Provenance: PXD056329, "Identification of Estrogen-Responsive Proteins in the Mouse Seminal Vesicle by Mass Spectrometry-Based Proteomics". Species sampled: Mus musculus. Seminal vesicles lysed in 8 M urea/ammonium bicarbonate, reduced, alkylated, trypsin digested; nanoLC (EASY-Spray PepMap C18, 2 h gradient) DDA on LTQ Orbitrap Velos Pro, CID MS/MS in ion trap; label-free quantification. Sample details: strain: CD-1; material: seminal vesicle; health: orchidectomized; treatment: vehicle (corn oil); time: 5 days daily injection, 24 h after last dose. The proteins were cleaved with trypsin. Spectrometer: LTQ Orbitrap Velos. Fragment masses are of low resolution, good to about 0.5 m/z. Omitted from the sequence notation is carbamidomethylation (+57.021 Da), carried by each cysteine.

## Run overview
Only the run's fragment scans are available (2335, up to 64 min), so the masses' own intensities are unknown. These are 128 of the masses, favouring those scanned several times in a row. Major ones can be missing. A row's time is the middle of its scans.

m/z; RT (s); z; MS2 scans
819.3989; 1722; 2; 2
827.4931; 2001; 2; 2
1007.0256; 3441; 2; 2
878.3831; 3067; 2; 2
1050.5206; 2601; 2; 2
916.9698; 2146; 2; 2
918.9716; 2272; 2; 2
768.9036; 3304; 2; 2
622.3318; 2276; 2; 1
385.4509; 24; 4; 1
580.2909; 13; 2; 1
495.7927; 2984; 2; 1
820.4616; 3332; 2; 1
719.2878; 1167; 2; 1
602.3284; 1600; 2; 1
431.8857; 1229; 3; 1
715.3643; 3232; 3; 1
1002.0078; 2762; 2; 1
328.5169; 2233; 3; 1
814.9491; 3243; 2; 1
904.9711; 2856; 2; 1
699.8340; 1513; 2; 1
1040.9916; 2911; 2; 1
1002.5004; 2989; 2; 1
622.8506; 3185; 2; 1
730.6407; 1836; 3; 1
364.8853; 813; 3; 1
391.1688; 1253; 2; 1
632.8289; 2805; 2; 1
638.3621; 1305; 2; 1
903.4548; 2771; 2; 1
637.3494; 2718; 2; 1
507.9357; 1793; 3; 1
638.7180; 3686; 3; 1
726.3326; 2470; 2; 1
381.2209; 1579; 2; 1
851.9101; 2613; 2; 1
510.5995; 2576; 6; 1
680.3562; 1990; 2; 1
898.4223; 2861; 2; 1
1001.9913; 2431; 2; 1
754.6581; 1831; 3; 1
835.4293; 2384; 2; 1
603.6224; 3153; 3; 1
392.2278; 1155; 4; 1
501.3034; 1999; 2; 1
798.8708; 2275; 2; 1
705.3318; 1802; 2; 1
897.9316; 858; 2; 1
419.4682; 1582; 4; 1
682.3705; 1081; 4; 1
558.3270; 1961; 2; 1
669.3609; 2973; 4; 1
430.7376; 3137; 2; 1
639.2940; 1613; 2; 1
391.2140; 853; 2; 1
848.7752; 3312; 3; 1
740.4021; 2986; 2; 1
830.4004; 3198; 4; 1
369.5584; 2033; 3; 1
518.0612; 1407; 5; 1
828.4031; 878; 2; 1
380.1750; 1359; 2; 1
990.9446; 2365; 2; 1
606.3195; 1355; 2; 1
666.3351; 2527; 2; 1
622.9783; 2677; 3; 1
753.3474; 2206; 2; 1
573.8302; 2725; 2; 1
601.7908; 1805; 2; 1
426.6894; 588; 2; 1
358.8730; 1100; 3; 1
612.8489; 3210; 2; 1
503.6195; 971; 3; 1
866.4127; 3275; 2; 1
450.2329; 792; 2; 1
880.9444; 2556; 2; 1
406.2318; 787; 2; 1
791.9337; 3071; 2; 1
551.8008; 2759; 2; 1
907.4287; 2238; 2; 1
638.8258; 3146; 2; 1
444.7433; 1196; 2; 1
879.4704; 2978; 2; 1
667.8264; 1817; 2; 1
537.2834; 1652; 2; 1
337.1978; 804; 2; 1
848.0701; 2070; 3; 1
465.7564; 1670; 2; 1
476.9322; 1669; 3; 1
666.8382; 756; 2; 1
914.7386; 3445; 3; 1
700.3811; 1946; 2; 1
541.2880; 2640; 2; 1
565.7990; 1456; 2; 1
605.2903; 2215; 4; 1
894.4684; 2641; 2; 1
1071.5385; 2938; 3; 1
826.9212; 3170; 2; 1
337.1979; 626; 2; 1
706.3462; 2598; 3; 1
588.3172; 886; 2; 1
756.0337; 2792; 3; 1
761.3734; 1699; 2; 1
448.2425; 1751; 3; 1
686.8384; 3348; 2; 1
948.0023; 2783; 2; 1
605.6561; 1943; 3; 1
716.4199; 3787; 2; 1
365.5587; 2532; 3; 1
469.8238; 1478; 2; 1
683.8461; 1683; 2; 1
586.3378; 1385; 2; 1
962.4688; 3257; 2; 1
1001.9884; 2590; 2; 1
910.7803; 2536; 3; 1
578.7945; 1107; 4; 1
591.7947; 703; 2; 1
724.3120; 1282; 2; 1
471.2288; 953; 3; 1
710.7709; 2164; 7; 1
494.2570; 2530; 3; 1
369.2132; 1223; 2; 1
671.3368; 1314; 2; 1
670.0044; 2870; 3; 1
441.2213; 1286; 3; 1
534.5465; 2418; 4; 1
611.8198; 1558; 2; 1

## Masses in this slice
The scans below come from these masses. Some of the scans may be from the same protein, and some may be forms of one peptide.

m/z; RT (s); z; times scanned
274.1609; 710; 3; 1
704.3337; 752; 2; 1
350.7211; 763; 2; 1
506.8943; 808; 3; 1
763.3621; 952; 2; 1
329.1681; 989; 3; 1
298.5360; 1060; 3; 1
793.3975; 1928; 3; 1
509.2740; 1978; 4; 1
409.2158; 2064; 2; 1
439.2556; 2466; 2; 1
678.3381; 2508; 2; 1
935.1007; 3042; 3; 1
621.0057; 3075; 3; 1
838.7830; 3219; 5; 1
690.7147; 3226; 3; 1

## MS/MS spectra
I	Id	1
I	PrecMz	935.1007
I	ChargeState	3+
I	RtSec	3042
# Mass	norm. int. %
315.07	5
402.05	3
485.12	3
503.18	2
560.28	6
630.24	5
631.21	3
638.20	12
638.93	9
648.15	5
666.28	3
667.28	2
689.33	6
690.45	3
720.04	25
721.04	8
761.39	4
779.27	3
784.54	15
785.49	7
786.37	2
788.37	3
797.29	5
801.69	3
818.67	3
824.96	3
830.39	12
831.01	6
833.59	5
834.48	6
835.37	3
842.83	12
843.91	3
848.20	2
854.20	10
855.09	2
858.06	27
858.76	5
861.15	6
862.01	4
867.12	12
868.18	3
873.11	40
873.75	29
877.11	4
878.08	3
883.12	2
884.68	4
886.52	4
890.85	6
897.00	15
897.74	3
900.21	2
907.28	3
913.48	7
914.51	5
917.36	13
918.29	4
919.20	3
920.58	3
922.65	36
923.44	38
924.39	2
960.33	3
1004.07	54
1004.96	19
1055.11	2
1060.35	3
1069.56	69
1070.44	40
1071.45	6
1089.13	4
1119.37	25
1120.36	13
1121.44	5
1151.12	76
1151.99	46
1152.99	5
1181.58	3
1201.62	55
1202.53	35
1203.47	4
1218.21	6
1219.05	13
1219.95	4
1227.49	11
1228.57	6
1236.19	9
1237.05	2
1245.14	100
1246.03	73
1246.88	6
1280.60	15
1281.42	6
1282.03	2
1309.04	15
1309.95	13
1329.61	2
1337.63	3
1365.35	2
Best candidate: DAGASTYMYEFEYRPSFVSAMRPK
Match confidence: 99%
Not ruled out: none
Assigned peaks:
315.07  b(4)
402.05  b(5)
503.18  b(6)
638.20  a(7) or y(11)^2
666.28  b(7)
689.33  y(6)
690.45  y(6) iso1
720.04  y(12)^2
779.27  b(8)-H2O
784.54  y(13)^2
788.37  y(7)
797.29  b(8)
830.39  y(20)^3
842.83  b(14)^2
854.20  b(22)^3 or y(21)^3
858.06  y(14)^2
873.11  y(22)^3
897.00  y(23)^3
917.36  y(8)-H2O
918.29  y(8)-H2O iso1
922.65  y(15)^2
960.33  b(9)
1004.07  y(16)^2
1069.56  y(17)^2
1119.37  y(10)
1120.36  y(10) iso1
1151.12  y(18)^2
1201.62  y(19)^2
1236.19  y(20)-H2O^2 or b(11)
1245.14  y(20)^2
1280.60  b(22)^2 or y(21)^2
1309.04  y(22)^2

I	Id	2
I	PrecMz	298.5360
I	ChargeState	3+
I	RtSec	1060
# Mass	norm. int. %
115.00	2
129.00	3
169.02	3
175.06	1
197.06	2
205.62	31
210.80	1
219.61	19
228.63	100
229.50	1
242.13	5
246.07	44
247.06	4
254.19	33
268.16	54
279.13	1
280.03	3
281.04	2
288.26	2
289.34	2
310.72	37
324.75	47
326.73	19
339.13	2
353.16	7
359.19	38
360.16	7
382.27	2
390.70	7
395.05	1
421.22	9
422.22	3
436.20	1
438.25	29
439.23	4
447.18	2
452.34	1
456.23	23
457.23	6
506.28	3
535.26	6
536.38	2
Best candidate: LKPVPIAR
Match confidence: 99%
Not ruled out: none
Assigned peaks:
219.61  b(4)^2
228.63  y(4)^2
242.13  b(2)
246.07  y(2)
268.16  b(5)^2
324.75  b(6)^2
326.73  y(6)^2
359.19  y(3)
390.70  y(7)^2
421.22  b(4)-NH3
422.22  b(4)-NH3 iso1
438.25  b(4)
456.23  y(4)
457.23  y(4) iso1
535.26  b(5)
536.38  b(5) iso1

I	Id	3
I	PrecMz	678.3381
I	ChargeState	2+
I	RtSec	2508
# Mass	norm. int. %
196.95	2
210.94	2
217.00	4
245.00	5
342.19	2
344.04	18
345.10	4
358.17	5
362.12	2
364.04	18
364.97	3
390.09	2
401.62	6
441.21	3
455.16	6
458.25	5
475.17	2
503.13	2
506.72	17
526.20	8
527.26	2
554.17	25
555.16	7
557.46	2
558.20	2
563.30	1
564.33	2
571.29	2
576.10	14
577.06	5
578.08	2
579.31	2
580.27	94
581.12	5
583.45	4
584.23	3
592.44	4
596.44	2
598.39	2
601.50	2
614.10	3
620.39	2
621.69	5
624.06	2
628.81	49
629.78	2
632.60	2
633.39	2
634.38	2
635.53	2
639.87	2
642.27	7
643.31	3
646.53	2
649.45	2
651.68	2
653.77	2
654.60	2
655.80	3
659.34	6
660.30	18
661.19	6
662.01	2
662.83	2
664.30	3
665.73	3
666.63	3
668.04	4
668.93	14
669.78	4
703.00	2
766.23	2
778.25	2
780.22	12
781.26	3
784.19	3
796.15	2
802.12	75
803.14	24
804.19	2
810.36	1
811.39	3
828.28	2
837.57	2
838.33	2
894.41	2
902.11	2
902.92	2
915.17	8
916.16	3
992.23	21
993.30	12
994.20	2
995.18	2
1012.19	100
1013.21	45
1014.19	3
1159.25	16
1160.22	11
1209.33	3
Best candidate: VPFPIPEPDGCK
Match confidence: 99%
Not ruled out: none
Assigned peaks:
196.95  b(2)
344.04  b(3)
364.04  y(3)
364.97  y(3) iso1
441.21  b(4)
506.72  y(9)^2
526.20  a(5)
554.17  b(5)
555.16  b(5) iso1
576.10  y(5)
577.06  y(5) iso1
580.27  y(10)^2
628.81  y(11)^2
668.93  precursor-H2O^2
780.22  b(7)
781.26  b(7) iso1
784.19  y(7)-H2O
802.12  y(7)
803.14  y(7) iso1
915.17  y(8)
916.16  y(8) iso1
992.23  b(9)
993.30  b(9) iso1
1012.19  y(9)
1013.21  y(9) iso1
1159.25  y(10)
1160.22  y(10) iso1
1209.33  b(11)

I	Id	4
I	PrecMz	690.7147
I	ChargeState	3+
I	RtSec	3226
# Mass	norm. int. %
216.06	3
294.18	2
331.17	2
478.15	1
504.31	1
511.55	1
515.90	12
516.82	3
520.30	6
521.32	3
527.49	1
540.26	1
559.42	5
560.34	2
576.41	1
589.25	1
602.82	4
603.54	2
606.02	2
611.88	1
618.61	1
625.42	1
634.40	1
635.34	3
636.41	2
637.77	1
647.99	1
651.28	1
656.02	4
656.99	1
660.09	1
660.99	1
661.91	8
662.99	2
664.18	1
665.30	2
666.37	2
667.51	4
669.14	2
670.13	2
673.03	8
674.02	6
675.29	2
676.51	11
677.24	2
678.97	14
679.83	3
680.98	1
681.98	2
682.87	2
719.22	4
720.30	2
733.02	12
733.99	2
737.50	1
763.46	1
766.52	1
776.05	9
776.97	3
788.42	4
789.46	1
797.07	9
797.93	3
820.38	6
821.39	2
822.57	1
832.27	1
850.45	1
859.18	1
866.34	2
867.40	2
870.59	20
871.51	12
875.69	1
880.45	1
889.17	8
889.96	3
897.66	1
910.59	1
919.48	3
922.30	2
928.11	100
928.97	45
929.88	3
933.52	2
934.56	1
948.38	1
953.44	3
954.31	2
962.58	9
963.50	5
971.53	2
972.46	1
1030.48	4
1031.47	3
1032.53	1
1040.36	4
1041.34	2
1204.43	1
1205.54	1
Best candidate: SKDFQLFSSPLGKDLLFK
Match confidence: 99%
Not ruled out: none
Assigned peaks:
216.06  b(2)
294.18  y(2)
515.90  y(9)^2
520.30  y(4)
521.32  y(4) iso1
559.42  y(10)^2
602.82  y(11)^2
635.34  y(5)
676.51  y(12)^2
719.22  b(6)
720.30  b(6) iso1
733.02  y(13)^2
776.05  b(14)^2
797.07  y(14)^2
820.38  y(7)
821.39  y(7) iso1
866.34  b(7)
870.59  y(15)^2
928.11  y(16)^2
962.58  b(17)^2
1030.48  y(9)
1031.47  y(9) iso1
1040.36  b(9)
1041.34  b(9) iso1

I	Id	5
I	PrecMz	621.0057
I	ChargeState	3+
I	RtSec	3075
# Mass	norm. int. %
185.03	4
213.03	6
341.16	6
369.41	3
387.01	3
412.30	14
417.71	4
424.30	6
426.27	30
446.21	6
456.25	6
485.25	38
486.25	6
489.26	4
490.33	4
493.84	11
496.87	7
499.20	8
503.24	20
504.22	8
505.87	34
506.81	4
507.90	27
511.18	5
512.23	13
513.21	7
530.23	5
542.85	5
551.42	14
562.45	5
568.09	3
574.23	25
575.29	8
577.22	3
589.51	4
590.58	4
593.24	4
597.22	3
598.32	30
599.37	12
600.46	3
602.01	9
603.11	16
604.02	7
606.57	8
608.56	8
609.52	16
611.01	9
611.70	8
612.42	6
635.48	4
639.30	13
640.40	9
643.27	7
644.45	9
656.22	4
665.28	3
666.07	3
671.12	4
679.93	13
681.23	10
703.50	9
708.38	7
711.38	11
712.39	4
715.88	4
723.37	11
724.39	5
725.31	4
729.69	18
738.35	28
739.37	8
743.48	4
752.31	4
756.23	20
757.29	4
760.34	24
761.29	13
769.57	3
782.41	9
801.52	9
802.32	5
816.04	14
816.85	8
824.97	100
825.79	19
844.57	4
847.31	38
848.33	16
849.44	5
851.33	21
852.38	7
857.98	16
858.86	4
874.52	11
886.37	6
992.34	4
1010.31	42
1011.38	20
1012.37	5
Best candidate: IVKDPQGIYSWAGWIK
Match confidence: 99%
Not ruled out: none
Assigned peaks:
185.03  a(2)
213.03  b(2)
341.16  b(3)
426.27  b(8)^2
446.21  y(3)
456.25  b(4)
485.25  y(4)-H2O
503.24  y(4)
504.22  y(4) iso1
505.87  y(8)^2
507.90  b(9)^2
551.42  b(10)^2
574.23  y(5)
575.29  y(5) iso1
644.45  b(11)^2
679.93  b(12)^2
681.23  b(6)
703.50  y(12)^2
708.38  b(13)^2
738.35  b(7)
739.37  b(7) iso1
760.34  y(6)
761.29  y(6) iso1
801.52  b(14)^2
824.97  y(14)^2
847.31  y(7)
848.33  y(7) iso1
851.33  b(8)
852.38  b(8) iso1
857.98  b(15)^2
874.52  y(15)^2
1010.31  y(8)
1011.38  y(8) iso1

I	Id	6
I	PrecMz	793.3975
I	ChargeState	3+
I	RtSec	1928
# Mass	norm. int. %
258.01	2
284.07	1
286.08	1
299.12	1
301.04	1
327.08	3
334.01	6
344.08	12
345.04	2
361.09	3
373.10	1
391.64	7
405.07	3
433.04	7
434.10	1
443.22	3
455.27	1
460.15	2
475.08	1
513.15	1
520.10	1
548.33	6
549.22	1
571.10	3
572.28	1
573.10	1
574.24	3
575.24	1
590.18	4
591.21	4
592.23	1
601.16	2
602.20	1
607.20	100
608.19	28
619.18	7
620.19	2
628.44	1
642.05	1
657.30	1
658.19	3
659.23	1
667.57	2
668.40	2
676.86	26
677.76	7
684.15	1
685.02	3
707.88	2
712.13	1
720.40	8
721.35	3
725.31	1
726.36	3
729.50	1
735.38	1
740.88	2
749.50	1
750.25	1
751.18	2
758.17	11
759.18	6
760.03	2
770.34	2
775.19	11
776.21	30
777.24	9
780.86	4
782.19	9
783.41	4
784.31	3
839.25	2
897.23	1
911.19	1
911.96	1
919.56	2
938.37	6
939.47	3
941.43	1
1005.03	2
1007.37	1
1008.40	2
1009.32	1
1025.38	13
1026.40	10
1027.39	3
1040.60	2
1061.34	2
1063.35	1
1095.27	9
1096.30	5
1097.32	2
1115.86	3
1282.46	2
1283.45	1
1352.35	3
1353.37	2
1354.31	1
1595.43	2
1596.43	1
Best candidate: VGVIKEVNVSPCPTDPCQLHK via the M+1 peak
Match confidence: 60%
Not ruled out: VGVIKEVN[Deamidated]VSPCPTDPCQLHK - 20%
The 1 Da shift has two readings: isotope or deamidation.
Assigned peaks (best match):
391.64  y(6)^2
548.33  y(9)^2
619.18  y(10)-H2O^2
676.86  y(11)^2
685.02  y(5)
720.40  y(12)^2
782.19  y(6)
839.25  b(8)
938.37  b(9)
939.47  b(9) iso1
1005.03  y(17)^2
1025.38  b(10)
1026.40  b(10) iso1
1061.34  y(18)^2
1095.27  y(9)
1096.30  y(9) iso1
1115.86  b(20)^2
1352.35  y(11)
1353.37  y(11) iso1

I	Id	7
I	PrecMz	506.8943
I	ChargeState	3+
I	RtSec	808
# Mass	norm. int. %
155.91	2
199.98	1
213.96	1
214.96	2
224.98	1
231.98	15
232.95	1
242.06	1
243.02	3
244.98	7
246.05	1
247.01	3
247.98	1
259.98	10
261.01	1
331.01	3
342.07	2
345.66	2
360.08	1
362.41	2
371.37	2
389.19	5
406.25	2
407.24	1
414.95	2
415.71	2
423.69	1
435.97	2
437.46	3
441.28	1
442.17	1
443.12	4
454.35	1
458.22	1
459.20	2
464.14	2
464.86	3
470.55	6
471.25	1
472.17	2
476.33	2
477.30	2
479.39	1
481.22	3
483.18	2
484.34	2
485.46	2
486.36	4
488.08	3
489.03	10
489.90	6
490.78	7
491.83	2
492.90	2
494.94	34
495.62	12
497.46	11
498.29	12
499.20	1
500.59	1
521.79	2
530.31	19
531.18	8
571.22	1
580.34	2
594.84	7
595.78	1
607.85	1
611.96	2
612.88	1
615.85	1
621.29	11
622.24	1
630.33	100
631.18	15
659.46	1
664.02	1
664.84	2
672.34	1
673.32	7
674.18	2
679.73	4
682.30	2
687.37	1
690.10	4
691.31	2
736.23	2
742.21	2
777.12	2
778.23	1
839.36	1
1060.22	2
Best candidate: SNELVM[Oxidation]SCPYFR
Match confidence: 80%
Not ruled out: none
Assigned peaks:
331.01  b(3)
345.66  b(6)^2
389.19  b(7)^2
406.25  y(6)-H2O^2
489.03  y(7)^2
594.84  y(9)^2
742.21  y(5)

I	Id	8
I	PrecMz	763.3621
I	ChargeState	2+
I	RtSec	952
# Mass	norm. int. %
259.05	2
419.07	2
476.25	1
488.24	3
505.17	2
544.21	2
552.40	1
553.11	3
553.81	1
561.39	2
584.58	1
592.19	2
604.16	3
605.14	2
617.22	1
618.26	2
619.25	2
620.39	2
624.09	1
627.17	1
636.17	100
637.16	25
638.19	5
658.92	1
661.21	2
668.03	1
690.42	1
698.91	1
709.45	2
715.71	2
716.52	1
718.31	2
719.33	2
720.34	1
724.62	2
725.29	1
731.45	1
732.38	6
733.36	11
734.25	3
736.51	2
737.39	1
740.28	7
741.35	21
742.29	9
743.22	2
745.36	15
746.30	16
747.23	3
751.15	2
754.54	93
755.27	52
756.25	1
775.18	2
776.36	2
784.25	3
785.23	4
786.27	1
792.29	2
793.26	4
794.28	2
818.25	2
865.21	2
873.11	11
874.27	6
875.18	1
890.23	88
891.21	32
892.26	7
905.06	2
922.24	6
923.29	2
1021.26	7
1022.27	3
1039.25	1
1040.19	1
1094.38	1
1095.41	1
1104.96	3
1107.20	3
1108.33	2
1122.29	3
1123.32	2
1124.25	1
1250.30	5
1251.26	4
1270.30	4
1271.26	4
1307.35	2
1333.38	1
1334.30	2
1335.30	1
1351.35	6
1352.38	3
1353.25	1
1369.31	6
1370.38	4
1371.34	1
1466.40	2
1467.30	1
Best candidate: RVYGQGGGDMTQTR
Match confidence: 99%
Not ruled out: none
Assigned peaks:
505.17  y(4)
604.16  b(5)
605.14  b(5) iso1
636.17  y(5)
637.16  y(5) iso1
661.21  b(6)
733.36  y(6)-H2O
754.54  precursor-H2O^2
755.27  precursor-NH3^2
873.11  b(9)-NH3
874.27  b(9)-NH3 iso1
890.23  b(9)
891.21  b(9) iso1
922.24  y(9)
923.29  y(9) iso1
1021.26  b(10)
1022.27  b(10) iso1
1107.20  y(11)
1108.33  y(11) iso1
1122.29  b(11)
1123.32  b(11) iso1
1250.30  b(12)
1251.26  b(12) iso1
1270.30  y(12)
1271.26  y(12) iso1
1369.31  y(13)
1370.38  y(13) iso1

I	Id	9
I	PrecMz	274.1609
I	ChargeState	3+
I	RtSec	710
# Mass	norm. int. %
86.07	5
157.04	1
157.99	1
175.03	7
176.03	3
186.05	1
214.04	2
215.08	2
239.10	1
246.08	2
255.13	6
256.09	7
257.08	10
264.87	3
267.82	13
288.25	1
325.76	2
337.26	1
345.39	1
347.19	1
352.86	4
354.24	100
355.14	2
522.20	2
Best candidate: IGKFEAR
Match confidence: 99%
Not ruled out: none
Assigned peaks:
175.03  y(1)
246.08  y(2)
354.24  y(6)^2

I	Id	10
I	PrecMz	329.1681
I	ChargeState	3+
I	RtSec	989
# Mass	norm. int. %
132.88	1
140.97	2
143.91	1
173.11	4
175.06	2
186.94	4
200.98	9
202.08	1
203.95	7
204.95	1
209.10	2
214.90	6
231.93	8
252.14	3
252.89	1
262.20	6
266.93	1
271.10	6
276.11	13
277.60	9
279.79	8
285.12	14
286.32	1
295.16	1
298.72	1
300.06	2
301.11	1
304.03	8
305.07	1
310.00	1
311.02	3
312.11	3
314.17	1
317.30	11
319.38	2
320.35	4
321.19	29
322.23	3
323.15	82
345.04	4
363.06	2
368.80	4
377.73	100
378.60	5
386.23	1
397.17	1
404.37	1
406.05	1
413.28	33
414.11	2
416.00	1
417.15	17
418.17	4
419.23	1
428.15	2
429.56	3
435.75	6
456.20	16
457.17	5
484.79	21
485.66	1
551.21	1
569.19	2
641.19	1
Best candidate: CALSHLER
Match confidence: 99%
Not ruled out: none
Assigned peaks:
175.06  y(1)
203.95  a(2)
231.93  b(2)
276.11  b(5)-H2O^2 or y(7)^3
277.60  y(4)^2
285.12  b(5)^2
304.03  y(2)
321.19  y(5)^2
323.15  precursor-H2O^3
345.04  b(3)
377.73  y(6)^2
413.28  y(7)^2
417.15  y(3)
418.17  y(3) iso1

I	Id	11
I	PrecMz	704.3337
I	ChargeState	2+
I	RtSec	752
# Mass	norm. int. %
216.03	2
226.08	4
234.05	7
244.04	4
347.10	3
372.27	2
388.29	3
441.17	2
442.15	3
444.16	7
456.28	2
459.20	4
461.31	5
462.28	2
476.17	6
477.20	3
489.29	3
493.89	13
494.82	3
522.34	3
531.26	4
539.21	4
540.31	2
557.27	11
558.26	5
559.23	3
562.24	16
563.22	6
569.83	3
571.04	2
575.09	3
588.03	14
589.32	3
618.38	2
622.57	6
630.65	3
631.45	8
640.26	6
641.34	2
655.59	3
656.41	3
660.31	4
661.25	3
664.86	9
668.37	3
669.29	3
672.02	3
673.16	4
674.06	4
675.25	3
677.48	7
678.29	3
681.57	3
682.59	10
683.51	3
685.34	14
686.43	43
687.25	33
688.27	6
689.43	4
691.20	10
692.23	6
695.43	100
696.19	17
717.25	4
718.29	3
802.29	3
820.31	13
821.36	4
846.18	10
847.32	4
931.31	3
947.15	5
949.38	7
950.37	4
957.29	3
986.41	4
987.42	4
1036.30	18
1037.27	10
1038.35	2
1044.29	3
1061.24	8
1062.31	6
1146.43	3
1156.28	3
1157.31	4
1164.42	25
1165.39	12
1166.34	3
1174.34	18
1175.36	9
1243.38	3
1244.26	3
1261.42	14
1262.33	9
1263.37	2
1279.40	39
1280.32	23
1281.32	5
Best candidate: KDGASEEETNLSK
Match confidence: 99%
Not ruled out: none
Assigned peaks:
234.05  y(2)
244.04  b(2)
347.10  y(3)
444.16  y(4)-NH3
459.20  b(5)
562.24  y(5)
563.22  y(5) iso1
588.03  b(6)
673.16  y(6)-H2O
691.20  y(6)
692.23  y(6) iso1
695.43  precursor-H2O^2
717.25  b(7)
802.29  y(7)-H2O
820.31  y(7)
821.36  y(7) iso1
846.18  b(8)
847.32  b(8) iso1
931.31  y(8)-H2O
947.15  b(9)
949.38  y(8)
950.37  y(8) iso1
1036.30  y(9)
1037.27  y(9) iso1
1044.29  b(10)-NH3
1061.24  b(10)
1062.31  b(10) iso1
1156.28  b(11)-H2O
1157.31  b(11)-NH3
1164.42  y(11)
1165.39  y(11) iso1
1174.34  b(11)
1175.36  b(11) iso1
1243.38  b(12)-H2O
1261.42  b(12)
1262.33  b(12) iso1
1279.40  y(12)
1280.32  y(12) iso1

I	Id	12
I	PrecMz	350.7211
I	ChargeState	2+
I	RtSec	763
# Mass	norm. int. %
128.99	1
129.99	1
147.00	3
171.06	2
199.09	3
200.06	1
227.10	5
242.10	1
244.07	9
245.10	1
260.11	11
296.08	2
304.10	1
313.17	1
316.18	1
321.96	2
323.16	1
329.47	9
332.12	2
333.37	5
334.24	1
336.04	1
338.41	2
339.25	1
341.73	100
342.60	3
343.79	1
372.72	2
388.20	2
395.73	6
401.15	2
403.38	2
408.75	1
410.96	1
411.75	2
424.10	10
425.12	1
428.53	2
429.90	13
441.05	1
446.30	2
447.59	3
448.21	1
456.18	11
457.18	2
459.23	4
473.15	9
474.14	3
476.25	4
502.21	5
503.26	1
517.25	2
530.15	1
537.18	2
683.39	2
Best candidate: LGASKPK
Match confidence: 80%
Not ruled out: VAAALQK - 10%
More than one peptide fits the precursor and some of the fragments.
Assigned peaks (best match):
147.00  y(1)
171.06  b(2)
227.10  y(2)-NH3
244.07  y(2)
341.73  precursor-H2O^2
457.18  b(5)
459.23  y(4)

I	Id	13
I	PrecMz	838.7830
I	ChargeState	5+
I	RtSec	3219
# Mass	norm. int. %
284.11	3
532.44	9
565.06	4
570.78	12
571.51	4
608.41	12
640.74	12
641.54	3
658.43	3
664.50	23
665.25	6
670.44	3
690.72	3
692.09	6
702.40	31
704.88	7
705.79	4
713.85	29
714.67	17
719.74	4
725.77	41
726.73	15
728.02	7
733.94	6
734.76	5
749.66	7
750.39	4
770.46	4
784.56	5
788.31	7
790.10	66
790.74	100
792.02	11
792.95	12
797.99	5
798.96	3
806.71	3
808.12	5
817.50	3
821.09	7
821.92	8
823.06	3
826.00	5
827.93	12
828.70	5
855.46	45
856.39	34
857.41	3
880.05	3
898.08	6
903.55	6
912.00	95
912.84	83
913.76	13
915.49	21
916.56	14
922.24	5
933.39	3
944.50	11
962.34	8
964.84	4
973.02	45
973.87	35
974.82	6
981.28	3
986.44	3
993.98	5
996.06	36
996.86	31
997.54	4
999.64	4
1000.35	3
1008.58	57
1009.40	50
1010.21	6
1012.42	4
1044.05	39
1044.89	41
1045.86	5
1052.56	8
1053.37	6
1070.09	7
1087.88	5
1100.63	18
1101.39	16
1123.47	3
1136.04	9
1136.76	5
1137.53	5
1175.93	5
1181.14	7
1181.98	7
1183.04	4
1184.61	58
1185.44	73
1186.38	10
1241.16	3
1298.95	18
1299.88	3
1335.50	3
Best candidate: AHCLSEVEHDTM[Oxidation]PADLPAIAADFVEDQEVCKNYAEAK
Match confidence: 98%
Not ruled out: none
Assigned peaks:
532.44  b(9)^2
664.50  b(18)^3
702.40  b(19)^3
713.85  b(12)^2
725.77  b(20)^3
790.10  y(21)^3
827.93  y(22)^3
855.46  b(15)^2
912.00  b(16)^2
915.49  y(15)^2
973.02  y(16)^2
996.06  b(18)^2
1008.58  y(17)^2
1044.05  y(18)^2
1052.56  b(19)^2
1100.63  y(19)^2
1136.04  y(20)^2
1181.14  b(22)^2
1184.61  y(21)^2
1241.16  y(22)^2
1298.95  y(23)^2

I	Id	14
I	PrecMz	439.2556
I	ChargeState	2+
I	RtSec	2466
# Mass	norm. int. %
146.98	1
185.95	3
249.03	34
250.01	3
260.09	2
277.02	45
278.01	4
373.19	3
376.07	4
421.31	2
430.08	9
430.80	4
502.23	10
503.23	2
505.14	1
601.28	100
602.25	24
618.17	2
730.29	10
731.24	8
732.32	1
Best candidate: EFIDLLK
Match confidence: 45%
Not ruled out: EFIDILK - 45%
The I/L forms fit the peaks equally well.
Assigned peaks (best match):
146.98  y(1)
249.03  a(2)
260.09  y(2)
277.02  b(2)
373.19  y(3)
430.08  precursor-H2O^2
505.14  b(4)
601.28  y(5)
602.25  y(5) iso1
618.17  b(5)
730.29  y(6)-H2O

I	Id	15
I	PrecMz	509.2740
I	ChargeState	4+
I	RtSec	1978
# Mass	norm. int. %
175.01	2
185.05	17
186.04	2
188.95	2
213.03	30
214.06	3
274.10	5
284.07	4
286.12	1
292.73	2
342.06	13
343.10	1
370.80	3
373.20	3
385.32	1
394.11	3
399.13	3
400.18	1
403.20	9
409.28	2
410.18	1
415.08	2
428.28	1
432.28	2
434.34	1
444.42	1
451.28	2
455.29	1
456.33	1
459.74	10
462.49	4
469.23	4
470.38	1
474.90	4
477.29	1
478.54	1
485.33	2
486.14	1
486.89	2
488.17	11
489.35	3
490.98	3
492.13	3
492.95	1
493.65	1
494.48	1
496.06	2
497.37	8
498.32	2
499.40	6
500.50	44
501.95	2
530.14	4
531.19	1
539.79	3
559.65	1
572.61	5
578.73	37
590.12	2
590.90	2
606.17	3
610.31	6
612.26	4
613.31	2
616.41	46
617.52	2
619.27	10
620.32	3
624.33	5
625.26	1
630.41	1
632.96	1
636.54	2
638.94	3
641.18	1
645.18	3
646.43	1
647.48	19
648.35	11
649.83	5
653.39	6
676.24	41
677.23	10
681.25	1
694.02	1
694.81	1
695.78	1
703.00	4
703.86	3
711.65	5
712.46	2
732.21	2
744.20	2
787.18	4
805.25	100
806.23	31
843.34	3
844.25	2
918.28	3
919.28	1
Best candidate: unknown

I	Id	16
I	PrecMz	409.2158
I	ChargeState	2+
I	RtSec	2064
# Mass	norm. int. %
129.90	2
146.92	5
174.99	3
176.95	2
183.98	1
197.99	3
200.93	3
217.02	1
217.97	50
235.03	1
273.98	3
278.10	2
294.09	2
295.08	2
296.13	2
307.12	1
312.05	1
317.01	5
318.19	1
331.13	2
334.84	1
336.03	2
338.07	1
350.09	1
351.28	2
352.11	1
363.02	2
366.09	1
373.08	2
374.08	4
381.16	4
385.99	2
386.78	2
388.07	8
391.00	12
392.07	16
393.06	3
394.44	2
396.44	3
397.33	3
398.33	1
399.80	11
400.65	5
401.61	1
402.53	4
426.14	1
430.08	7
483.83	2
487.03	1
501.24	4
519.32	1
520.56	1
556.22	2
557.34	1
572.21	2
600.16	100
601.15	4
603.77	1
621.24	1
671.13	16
Best candidate: CGVIGIAQ
Match confidence: 98%
Not ruled out: none
Assigned peaks:
146.92  y(1)
217.97  y(2) or b(2)
317.01  b(3)
388.07  y(4)
399.80  precursor-H2O^2
430.08  b(4)
501.24  y(5)
600.16  y(6) or b(6)
671.13  b(7)

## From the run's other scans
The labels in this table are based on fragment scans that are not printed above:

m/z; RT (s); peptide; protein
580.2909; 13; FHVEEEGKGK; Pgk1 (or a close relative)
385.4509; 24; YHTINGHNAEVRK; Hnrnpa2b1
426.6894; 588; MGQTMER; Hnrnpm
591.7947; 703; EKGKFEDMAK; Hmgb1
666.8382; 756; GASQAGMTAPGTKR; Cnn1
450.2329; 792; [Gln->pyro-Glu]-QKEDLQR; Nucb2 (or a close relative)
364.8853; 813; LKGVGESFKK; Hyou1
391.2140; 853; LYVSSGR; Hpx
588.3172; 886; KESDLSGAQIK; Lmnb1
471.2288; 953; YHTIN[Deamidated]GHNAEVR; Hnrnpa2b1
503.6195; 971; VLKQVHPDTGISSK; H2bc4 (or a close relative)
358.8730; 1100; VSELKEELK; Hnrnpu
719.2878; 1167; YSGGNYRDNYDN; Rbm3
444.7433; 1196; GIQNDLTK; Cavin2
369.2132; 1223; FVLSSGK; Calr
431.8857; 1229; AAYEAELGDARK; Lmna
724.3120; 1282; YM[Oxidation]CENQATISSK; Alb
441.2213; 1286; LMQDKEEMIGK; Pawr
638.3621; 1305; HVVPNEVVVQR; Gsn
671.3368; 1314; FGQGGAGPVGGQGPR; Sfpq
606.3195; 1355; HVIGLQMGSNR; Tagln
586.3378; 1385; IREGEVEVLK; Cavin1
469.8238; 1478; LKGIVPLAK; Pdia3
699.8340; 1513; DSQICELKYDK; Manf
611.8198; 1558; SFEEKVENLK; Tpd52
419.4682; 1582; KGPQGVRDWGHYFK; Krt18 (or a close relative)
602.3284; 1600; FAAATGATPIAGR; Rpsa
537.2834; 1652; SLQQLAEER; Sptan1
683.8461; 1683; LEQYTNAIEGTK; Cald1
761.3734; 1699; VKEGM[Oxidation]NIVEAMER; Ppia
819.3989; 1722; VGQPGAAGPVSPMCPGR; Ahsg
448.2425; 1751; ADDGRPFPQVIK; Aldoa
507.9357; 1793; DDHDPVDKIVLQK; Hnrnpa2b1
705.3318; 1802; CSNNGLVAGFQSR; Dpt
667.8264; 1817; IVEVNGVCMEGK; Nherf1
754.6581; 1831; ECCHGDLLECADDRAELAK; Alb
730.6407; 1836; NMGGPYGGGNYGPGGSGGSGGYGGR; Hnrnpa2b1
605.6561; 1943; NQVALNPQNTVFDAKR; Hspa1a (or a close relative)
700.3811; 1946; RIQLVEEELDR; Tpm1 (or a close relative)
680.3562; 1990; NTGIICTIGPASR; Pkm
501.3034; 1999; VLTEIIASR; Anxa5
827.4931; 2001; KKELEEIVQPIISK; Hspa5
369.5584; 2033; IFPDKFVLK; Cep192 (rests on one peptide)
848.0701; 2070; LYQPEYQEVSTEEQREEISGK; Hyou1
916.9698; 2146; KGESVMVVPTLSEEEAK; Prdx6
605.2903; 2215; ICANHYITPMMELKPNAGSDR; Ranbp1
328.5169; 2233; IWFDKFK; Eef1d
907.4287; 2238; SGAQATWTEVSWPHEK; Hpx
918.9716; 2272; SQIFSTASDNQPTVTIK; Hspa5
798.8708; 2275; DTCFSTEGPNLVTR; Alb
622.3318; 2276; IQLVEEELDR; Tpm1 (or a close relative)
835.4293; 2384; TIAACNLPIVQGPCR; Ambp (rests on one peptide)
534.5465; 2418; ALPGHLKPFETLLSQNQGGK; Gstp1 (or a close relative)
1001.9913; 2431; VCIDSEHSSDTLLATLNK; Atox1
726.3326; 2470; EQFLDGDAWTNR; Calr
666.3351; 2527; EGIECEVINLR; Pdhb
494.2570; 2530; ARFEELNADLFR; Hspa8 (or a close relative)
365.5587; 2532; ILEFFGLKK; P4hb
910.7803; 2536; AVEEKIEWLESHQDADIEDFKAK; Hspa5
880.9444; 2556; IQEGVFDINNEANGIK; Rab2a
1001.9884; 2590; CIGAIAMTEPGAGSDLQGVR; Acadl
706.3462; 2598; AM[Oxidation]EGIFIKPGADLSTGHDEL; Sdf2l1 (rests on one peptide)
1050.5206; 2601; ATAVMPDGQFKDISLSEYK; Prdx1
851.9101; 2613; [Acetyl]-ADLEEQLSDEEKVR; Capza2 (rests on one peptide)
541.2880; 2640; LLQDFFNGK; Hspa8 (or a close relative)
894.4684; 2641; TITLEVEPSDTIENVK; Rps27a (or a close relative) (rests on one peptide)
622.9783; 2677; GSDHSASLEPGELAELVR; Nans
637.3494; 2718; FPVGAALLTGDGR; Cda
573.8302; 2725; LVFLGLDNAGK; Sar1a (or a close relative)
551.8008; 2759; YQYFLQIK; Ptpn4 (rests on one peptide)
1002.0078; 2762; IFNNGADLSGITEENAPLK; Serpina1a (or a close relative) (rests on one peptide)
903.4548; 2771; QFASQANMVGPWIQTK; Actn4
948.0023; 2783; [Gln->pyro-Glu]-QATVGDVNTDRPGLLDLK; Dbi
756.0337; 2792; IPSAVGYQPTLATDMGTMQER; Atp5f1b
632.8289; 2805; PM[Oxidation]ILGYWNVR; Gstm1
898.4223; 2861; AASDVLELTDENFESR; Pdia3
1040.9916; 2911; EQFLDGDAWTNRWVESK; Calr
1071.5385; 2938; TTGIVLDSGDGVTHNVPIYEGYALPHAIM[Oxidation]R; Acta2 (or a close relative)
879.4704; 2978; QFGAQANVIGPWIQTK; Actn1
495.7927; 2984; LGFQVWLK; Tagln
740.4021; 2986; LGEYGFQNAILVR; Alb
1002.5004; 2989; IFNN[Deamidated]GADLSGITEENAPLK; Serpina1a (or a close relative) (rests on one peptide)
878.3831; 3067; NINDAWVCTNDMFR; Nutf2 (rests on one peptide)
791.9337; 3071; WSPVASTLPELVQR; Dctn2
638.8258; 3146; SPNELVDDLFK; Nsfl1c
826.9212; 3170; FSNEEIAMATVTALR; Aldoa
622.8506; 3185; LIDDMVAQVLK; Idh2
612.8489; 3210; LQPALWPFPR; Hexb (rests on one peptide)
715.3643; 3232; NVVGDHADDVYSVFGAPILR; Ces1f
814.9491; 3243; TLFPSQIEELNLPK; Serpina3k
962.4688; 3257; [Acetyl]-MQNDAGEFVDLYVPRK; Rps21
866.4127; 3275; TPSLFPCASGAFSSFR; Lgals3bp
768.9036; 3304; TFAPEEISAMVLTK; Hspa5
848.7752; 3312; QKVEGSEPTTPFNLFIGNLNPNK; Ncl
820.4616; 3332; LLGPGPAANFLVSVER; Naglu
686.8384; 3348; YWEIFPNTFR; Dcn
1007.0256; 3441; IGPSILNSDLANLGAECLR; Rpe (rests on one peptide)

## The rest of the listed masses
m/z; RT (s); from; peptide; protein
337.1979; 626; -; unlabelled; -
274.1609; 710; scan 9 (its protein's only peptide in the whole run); IGKFEAR; Eif3i (rests on one peptide)
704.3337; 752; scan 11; KDGASEEETNLSK; Ces1d
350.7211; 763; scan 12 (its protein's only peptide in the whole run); LGASKPK (uncertain); Pcnp, if the peptide is right (rests on one peptide)
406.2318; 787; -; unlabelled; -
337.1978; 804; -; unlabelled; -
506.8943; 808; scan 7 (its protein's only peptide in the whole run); SNELVM[Oxidation]SCPYFR (uncertain); Sipa1l1, if the peptide is right (rests on one peptide)
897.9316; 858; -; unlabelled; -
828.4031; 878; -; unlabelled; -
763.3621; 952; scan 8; RVYGQGGGDMTQTR; Semenoclotin (Q62216)
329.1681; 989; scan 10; CALSHLER; Tf
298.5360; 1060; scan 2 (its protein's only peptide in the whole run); LKPVPIAR; Capg (rests on one peptide)
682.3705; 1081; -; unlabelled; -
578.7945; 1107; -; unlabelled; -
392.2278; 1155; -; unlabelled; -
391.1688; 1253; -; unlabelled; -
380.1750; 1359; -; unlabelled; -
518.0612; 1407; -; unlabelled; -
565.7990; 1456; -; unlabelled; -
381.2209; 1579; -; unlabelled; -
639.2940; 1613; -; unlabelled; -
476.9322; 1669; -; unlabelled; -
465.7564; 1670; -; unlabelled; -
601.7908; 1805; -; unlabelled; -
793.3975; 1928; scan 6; VGVIKEVNVSPCPTDPCQLHK via the M+1 peak (uncertain); Npc2, if the peptide is right
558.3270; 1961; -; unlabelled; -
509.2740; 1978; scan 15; unlabelled; -
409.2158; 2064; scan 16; CGVIGIAQ; Sod1
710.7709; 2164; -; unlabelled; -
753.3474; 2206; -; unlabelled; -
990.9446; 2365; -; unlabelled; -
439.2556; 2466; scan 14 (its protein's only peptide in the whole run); EFIDLLK (I or L uncertain); Ankrd26 (or a close relative) (rests on one peptide)
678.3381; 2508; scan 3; VPFPIPEPDGCK; Npc2
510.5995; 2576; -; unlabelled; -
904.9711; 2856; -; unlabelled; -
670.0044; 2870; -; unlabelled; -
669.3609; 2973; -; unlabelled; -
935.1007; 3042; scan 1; DAGASTYMYEFEYRPSFVSAMRPK; Ces1d
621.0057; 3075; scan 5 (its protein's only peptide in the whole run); IVKDPQGIYSWAGWIK; Lyz3 (rests on one peptide)
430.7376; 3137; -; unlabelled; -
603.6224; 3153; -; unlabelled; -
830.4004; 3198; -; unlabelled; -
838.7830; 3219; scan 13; AHCLSEVEHDTM[Oxidation]PADLPAIAADFVEDQEVCKNYAEAK; Alb
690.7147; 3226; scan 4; SKDFQLFSSPLGKDLLFK; Tf
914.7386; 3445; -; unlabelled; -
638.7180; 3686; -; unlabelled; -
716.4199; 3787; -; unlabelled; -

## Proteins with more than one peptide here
- Scans 1 and 11: 2 peptides of Carboxylesterase 1D (Ces1d, Q8VCT4). These scans cover residues 437-460 and 480-492 of its 565 residues.
- Scans 4 and 10: 2 peptides of Serotransferrin (Tf, Q921I1). These scans cover residues 298-315 and 363-370 of its 697 residues.